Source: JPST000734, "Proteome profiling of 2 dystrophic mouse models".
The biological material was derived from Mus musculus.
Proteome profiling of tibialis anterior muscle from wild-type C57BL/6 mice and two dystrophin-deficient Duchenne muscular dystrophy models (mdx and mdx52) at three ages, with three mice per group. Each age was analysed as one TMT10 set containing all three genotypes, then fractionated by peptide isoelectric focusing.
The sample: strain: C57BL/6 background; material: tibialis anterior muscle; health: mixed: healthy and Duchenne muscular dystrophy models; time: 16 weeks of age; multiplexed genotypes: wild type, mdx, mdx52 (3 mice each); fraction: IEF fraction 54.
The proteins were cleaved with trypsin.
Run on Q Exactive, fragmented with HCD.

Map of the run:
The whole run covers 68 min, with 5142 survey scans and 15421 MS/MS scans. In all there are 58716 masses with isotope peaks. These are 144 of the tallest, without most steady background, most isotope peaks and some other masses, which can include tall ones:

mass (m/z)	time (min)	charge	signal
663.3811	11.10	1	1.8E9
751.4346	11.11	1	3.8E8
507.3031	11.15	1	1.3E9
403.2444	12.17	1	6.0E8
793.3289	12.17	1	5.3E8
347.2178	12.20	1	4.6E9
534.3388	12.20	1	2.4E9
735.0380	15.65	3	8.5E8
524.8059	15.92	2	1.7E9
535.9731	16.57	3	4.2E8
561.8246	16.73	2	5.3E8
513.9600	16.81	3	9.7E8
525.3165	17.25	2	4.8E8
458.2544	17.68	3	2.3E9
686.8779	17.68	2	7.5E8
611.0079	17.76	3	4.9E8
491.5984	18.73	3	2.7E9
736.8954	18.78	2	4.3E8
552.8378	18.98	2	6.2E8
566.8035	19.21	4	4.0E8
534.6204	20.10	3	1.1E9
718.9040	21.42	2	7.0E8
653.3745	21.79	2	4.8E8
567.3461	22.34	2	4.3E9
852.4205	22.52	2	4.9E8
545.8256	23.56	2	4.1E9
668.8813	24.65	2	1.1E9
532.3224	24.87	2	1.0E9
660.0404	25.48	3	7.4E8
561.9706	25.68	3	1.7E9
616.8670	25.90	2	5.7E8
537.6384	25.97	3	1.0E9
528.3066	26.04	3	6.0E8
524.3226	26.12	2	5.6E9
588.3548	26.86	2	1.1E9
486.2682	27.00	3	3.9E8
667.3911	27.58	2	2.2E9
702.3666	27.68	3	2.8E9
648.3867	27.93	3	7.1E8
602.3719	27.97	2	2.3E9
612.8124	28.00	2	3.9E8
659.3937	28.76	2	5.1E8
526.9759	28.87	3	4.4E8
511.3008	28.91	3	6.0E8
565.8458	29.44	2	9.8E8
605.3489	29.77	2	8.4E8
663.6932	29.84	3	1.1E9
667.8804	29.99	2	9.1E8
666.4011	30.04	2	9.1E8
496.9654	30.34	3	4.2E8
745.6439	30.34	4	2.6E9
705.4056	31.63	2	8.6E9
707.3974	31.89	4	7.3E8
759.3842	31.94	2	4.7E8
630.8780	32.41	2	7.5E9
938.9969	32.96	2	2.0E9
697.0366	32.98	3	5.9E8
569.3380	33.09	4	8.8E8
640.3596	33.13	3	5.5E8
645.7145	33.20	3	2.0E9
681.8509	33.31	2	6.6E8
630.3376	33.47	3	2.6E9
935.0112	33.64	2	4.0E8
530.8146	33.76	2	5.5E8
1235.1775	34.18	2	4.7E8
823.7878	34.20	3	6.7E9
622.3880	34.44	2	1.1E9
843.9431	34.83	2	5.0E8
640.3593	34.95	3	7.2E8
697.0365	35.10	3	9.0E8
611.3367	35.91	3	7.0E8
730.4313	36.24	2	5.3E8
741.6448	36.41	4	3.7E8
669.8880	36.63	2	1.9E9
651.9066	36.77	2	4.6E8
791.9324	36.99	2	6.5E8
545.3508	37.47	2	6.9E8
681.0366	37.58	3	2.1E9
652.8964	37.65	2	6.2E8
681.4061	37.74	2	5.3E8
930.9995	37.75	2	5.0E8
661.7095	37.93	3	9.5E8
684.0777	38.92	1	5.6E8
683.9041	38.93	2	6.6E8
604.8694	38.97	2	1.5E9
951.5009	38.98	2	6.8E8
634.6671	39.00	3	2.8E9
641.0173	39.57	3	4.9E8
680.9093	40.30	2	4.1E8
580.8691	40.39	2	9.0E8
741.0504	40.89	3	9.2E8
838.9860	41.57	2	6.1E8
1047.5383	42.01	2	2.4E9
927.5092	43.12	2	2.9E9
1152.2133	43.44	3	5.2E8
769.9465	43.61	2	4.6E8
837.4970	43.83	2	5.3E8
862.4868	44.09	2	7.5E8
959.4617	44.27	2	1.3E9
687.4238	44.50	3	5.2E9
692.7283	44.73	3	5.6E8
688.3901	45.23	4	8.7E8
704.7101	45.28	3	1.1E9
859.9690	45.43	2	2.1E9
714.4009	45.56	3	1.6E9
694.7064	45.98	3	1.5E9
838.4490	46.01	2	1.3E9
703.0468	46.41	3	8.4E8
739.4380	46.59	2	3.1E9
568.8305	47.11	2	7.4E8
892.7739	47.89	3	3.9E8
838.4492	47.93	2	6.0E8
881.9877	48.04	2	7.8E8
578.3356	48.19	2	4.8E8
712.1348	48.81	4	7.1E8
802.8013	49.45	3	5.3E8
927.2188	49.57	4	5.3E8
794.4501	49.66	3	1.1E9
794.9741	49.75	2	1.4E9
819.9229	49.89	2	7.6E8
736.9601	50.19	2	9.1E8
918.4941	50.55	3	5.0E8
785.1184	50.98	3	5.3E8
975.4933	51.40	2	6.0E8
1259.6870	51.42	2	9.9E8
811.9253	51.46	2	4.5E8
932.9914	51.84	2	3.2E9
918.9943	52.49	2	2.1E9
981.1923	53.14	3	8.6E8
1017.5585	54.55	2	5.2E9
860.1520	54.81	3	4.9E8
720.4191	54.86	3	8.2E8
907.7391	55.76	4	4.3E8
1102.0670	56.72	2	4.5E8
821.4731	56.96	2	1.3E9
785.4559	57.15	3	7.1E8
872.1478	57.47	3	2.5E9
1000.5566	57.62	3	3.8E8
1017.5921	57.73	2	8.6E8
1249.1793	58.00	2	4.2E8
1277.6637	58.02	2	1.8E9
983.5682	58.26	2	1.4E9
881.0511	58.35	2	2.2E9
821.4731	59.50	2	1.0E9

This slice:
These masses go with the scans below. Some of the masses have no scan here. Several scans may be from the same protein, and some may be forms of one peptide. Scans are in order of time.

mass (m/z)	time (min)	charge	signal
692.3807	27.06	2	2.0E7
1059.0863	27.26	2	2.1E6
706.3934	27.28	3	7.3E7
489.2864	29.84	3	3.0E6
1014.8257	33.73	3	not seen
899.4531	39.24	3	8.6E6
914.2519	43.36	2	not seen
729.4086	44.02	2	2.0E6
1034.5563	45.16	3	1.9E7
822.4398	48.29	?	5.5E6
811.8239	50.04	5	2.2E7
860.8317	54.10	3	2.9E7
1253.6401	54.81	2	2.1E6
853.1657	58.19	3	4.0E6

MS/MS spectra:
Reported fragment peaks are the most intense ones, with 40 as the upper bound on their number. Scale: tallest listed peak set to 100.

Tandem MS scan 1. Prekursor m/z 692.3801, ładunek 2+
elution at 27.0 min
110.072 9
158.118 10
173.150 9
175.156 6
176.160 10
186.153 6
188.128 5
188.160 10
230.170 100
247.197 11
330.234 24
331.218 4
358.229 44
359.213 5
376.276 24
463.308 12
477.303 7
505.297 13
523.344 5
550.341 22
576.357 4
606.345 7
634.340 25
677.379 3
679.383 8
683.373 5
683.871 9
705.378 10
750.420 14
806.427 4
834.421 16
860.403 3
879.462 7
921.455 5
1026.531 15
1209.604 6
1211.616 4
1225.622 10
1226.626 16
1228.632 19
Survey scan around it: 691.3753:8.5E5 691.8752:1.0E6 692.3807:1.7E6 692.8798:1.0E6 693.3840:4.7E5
Assigned peaks: 230.170 intact tag, 358.229 b1, 634.340 b3, 330.234 a1, 376.276 y1, 550.341 y3, 834.421 b5, 1026.531 y7, 750.420 y5, 505.297 b2, 463.308 y2, 705.378 b4, 683.871 p-NH3^2, 679.383 y4, 879.462 y6, 477.303 a2, 606.345 a3, 921.455 b6, 683.373 p-H2O^2, 806.427 a5, 677.379 a4
Putative peptide: [TMT6plex]-QFEAESSK[TMT6plex] [99%]
From: Xin actin-binding repeat-containing protein 2 (Xirp2, Q4U4S6)

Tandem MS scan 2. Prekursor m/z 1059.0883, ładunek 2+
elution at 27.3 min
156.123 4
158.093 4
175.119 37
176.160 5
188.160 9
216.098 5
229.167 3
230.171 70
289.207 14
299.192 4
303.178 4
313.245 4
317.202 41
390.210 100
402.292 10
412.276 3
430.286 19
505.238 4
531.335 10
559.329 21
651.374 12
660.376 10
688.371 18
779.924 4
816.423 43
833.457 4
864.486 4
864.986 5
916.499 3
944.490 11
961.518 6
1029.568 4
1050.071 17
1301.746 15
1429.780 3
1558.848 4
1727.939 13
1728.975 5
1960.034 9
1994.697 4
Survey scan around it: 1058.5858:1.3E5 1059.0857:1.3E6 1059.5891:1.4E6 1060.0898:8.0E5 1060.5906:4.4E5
Assigned peaks: 390.210 y3, 230.171 intact tag, 816.423 b5, 317.202 b1, 175.119 y1, 559.329 b3, 430.286 b2, 688.371 b4, 1050.071 p-H2O^2, 1301.746 b7, 289.207 a1, 651.374 b7^2, 944.490 b6, 660.376 a4, 402.292 a2, 531.335 a3, 216.098 int(SQ), 864.986 b11^2+i, 864.486 b11^2, 303.178 y2, 779.924 y11^2, 158.093 y1-NH3, 505.238 y4, 1558.848 y11, 412.276 b2-H2O, 916.499 a6
Putative peptide: [TMT6plex]-SIEEQQK[TMT6plex]PLTDSQR [99%]
From: Protein argonaute-2 (Ago2, Q8CJG0)

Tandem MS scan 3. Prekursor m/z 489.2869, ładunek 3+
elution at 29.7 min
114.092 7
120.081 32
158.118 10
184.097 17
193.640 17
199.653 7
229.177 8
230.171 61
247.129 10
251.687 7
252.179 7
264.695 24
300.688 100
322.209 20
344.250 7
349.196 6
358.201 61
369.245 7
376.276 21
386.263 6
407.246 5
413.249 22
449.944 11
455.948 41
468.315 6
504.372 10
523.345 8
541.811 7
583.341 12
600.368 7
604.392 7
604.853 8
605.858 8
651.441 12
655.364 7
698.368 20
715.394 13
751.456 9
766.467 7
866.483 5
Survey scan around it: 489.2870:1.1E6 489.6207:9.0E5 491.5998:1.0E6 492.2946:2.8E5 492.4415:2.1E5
Assigned peaks: 300.688 b3^2, 358.201 b4^2, 230.171 intact tag, 120.081 immonium F, 376.276 y1, 698.368 b4-NH3, 193.640 b1^2, 715.394 b4, 583.341 b3-NH3, 751.456 y3, 604.392 y2, 600.368 b3, 468.315 b2-NH3, 349.196 b4-H2O^2, 866.483 y4
Putative peptide: [TMT6plex]-RVDDFK[Succinyl]K[TMT6plex] [80%]
From: Caveolae-associated protein 1 (Cavin1, O54724), if the peptide is right

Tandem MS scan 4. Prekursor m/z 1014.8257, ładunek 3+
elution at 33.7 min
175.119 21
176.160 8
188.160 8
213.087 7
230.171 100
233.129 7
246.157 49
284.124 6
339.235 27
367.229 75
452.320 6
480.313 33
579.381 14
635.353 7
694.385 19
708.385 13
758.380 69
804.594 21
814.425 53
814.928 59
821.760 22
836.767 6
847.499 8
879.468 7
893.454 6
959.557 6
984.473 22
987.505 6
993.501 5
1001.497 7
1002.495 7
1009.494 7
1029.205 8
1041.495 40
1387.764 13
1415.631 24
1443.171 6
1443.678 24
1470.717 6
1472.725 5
Assigned peaks: 230.171 intact tag, 367.229 b1, 758.380 y7, 814.928 b12^2+i, 814.425 b12^2, 246.157 y2, 1041.495 y10, 480.313 b2, 339.235 a1, 1415.631 y14, 984.473 y9, 175.119 y1, 579.381 b3, 708.385 b10^2, 847.499 b5-NH3, 1001.497 b16^2, 213.087 int(PD), 452.320 a2, 893.454 b14^2, 284.124 int(PDA)
Putative peptide: [TMT6plex]-HIVERPYSGFPDASSEGPEPTQGEAR [90%]
From: Caveolae-associated protein 1 (Cavin1, O54724)

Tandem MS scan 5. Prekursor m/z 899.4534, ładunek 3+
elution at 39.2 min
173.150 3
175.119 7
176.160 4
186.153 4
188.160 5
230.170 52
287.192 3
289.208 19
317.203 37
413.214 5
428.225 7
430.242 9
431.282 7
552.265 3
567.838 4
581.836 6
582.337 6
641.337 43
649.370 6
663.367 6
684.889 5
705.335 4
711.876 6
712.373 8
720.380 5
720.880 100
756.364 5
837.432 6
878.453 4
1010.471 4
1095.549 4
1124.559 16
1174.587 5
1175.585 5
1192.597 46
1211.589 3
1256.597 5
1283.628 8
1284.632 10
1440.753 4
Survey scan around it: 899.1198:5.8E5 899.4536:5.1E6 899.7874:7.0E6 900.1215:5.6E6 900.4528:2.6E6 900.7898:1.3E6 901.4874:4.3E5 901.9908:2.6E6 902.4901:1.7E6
Assigned peaks: 720.880 b8^2, 230.170 intact tag, 1192.597 y12-CH4SO, 641.337 y7-CH4SO, 317.203 b1, 289.208 a1, 430.242 y4, 712.373 b8-NH3^2, 175.119 y1, 582.337 b6^2+i, 663.367 b7^2, 581.836 b6^2, 711.876 b8-H2O^2, 1256.597 y12, 756.364 y8-CH4SO, 413.214 y4-NH3, 705.335 y7, 1095.549 y11-CH4SO, 1440.753 b8, 552.265 int(PPLED)
Putative peptide: [TMT6plex]-SPW[Trp->Kynurenin]SNK[TMT6plex]YDPPLEDGAM[Oxidation]PSAR [35%]
From: F-actin-capping protein subunit beta (Capzb, P47757), if the peptide is right

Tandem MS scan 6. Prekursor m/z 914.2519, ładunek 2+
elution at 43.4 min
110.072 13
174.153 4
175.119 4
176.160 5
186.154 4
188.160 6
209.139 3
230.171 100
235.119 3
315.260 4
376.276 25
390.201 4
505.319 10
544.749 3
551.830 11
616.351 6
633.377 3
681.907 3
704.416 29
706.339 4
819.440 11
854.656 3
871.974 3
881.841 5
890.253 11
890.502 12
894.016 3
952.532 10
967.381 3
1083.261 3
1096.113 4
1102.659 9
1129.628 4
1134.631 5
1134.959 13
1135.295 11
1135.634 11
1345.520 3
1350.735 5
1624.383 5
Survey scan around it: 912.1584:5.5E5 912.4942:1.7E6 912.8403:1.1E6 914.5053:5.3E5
Assigned peaks: none
Putative peptide: none found

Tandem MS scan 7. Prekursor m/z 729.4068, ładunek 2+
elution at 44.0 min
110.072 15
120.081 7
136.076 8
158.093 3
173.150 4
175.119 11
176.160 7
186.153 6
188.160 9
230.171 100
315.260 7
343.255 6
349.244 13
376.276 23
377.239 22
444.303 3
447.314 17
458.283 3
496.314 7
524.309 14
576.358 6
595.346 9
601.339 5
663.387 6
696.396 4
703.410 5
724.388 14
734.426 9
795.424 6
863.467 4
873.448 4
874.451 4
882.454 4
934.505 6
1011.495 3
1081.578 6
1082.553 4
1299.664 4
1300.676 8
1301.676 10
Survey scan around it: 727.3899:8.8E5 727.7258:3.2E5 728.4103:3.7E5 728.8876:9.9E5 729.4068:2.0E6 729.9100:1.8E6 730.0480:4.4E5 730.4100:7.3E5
Assigned peaks: 230.171 intact tag, 376.276 y1, 377.239 b1, 447.314 y2, 524.309 b2, 724.388 b4, 349.244 a1, 595.346 b3, 734.426 y5, 120.081 immonium F, 496.314 a2, 663.387 y4, 795.424 b5, 576.358 y3, 1081.578 y8, 934.505 y7, 863.467 y6, 696.396 a4, 882.454 b6, 1011.495 b7
Putative peptide: [TMT6plex]-FFAEASEAK[TMT6plex] [99%]
From: Cotranscriptional regulator ARB2A (Arb2a, Q3TNH5)

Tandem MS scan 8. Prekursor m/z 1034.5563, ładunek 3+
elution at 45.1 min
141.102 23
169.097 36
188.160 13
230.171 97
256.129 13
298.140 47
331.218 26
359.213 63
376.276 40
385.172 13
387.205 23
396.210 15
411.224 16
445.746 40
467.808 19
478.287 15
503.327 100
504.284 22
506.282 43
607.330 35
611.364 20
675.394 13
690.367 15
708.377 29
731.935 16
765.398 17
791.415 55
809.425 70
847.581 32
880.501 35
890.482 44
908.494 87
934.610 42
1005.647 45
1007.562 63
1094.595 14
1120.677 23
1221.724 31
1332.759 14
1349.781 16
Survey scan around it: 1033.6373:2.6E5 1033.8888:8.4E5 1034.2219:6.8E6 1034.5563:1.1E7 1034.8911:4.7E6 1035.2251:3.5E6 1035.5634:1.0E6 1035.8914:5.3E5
Assigned peaks: none
Putative peptide: no peptide assigned

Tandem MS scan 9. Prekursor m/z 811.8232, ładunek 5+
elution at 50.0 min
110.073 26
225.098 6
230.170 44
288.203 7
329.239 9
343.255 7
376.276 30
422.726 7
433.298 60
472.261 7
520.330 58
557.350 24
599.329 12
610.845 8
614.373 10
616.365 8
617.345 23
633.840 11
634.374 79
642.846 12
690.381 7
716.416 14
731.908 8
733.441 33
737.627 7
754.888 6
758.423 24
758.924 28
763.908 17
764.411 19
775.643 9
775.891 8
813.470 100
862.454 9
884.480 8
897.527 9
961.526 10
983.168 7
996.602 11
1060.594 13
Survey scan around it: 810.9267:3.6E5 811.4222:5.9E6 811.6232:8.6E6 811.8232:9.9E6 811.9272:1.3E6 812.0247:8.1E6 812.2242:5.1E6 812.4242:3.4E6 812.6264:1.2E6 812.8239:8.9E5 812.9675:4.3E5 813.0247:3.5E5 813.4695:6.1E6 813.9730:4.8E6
Assigned peaks: 634.374 y4, 433.298 y2, 520.330 y3, 230.170 intact tag, 733.441 y5, 376.276 y1, 110.073 immonium H, 557.350 b3, 617.345 y4-NH3, 764.411 b12^2+i, 763.908 b12^2, 716.416 y5-NH3, 1060.594 b8, 599.329 b9^2, 642.846 b10^2, 633.840 b10-H2O^2, 614.373 b4, 961.526 b7, 329.239 b1, 862.454 b6, 897.527 b7-CH4SO, 884.480 b14^2, 616.365 y4-H2O, 690.381 b11-H2O^2, 225.098 int(HS)
Putative peptide: [TMT6plex]-VLDGM[Oxidation]TVVHSIELQATDGHDRPLTDC[Carbamidomethyl]TIVNSGK[TMT6plex] selected as M+2 [90%]
From: Peptidyl-prolyl cis-trans isomerase C (Ppic, P30412)

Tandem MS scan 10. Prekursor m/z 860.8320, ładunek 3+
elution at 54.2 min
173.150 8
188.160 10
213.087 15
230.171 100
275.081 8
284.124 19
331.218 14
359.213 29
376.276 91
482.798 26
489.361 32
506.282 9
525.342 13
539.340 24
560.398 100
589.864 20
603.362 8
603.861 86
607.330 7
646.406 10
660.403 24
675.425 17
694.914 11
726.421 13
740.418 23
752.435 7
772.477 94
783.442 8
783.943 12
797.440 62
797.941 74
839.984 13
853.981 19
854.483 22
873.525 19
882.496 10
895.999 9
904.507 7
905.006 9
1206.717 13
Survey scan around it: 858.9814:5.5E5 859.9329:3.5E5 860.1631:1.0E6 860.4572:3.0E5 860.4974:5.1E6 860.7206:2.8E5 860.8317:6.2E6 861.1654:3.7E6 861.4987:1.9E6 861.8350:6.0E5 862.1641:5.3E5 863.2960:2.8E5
Assigned peaks: 230.171 intact tag, 560.398 y3, 772.477 y5, 376.276 y1, 603.861 b6^2, 797.941 b9^2+i, 797.440 b9^2, 489.361 y2, 359.213 b1, 482.798 b4^2, 660.403 b7^2, 539.340 b5^2, 740.418 b8^2, 854.483 b10^2+i, 873.525 y6, 853.981 b10^2, 284.124 int(PDA), 675.425 y4, 213.087 int(PD), 331.218 a1, 1206.717 b6, 506.282 b2, 895.999 b11-NH3^2, 905.006 b11^2+i, 275.081 int(C[Carbamidomethyl]N), 607.330 b3, 904.507 b11^2
Putative peptide: [TMT6plex]-EFTK[TMT6plex]LEIC[Carbamidomethyl]NLTPDALK[TMT6plex] selected as M+1 [99%]
From: Calpain-1 catalytic subunit (Capn1, O35350)

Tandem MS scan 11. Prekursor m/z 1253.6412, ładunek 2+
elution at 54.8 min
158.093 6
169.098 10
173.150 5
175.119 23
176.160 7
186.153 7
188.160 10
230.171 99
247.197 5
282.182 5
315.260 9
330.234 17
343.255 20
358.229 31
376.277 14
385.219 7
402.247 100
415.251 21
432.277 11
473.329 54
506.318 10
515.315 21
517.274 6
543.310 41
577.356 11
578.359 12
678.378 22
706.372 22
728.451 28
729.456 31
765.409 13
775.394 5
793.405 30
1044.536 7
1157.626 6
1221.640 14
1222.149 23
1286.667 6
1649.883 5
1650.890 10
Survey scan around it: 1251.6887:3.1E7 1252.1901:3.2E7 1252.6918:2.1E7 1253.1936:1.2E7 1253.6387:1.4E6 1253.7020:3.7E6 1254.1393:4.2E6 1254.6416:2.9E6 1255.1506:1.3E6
Assigned peaks: 402.247 y4, 230.171 intact tag, 543.310 b3, 358.229 b1, 793.405 b5, 1222.149 p-CH4SO^2+i, 175.119 y1, 678.378 a4, 706.372 b4, 515.315 a3, 415.251 b2, 330.234 a1, 1221.640 p-CH4SO^2, 765.409 a5, 1650.890 y16-CH4SO+i, 385.219 y4-NH3, 1044.536 b8-CH4SO, 1286.667 b10-CH4SO, 517.274 y5, 158.093 y1-NH3, 1649.883 y16-CH4SO, 775.394 b5-H2O
Putative peptide: [TMT6plex]-QGQYSPM[Oxidation]AIEEQVAVIDAGVR [40%]

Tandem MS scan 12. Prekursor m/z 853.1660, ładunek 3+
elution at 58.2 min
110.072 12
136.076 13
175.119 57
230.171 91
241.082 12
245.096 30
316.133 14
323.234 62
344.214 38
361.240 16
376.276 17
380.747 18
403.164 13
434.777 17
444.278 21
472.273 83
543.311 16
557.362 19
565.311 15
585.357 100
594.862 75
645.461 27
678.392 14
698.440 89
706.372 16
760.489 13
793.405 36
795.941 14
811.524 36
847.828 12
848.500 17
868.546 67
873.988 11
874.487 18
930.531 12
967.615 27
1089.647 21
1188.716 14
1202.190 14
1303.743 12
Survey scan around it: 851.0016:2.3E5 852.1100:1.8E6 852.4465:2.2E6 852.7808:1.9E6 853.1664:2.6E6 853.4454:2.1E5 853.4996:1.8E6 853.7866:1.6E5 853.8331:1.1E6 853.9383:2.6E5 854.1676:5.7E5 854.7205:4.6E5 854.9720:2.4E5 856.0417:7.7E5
Assigned peaks: 585.357 b3, 230.171 intact tag, 698.440 b4, 472.273 b2, 594.862 y8^2, 868.546 b6, 323.234 y3^2, 175.119 y1, 344.214 b1, 811.524 b5, 967.615 b7, 645.461 y3, 1089.647 y7, 444.278 a2, 557.362 a3, 380.747 y4^2, 874.487 y14^2+i, 1188.716 y8, 795.941 y12^2, 760.489 y4, 403.164 int(MGVD), 930.531 y15^2, 1303.743 y9, 873.988 y14^2
Putative peptide: [TMT6plex]-NQLILGVMGVDVSLEDIK[TMT6plex]R [99%]
From: Voltage-dependent calcium channel subunit alpha-2/delta-1 (Cacna2d1, O08532)

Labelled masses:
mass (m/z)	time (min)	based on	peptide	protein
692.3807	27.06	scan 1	[TMT6plex]-QFEAESSK[TMT6plex]	Xirp2
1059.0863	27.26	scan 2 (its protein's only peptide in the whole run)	[TMT6plex]-SIEEQQK[TMT6plex]PLTDSQR	Ago2 (rests on one peptide)
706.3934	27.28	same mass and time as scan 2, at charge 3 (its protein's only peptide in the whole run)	[TMT6plex]-SIEEQQK[TMT6plex]PLTDSQR	Ago2 (rests on one peptide)
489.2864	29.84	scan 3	[TMT6plex]-RVDDFK[Succinyl]K[TMT6plex] (uncertain)	Cavin1, if the peptide is right
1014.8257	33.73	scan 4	[TMT6plex]-HIVERPYSGFPDASSEGPEPTQGEAR	Cavin1
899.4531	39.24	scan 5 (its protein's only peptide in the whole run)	[TMT6plex]-SPW[Trp->Kynurenin]SNK[TMT6plex]YDPPLEDGAM[Oxidation]PSAR (only a guess)	Capzb, if the peptide is right (rests on one peptide)
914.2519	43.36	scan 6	no label	-
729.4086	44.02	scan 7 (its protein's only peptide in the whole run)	[TMT6plex]-FFAEASEAK[TMT6plex]	Arb2a (rests on one peptide)
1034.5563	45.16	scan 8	no label	-
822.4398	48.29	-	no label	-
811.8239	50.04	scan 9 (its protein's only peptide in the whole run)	[TMT6plex]-VLDGM[Oxidation]TVVHSIELQATDGHDRPLTDC[Carbamidomethyl]TIVNSGK[TMT6plex] selected as M+2	Ppic (rests on one peptide)
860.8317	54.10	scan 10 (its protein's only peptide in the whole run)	[TMT6plex]-EFTK[TMT6plex]LEIC[Carbamidomethyl]NLTPDALK[TMT6plex] selected as M+1	Capn1 (rests on one peptide)
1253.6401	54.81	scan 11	[TMT6plex]-QGQYSPM[Oxidation]AIEEQVAVIDAGVR (only a guess)	-
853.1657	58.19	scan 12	[TMT6plex]-NQLILGVMGVDVSLEDIK[TMT6plex]R	Cacna2d1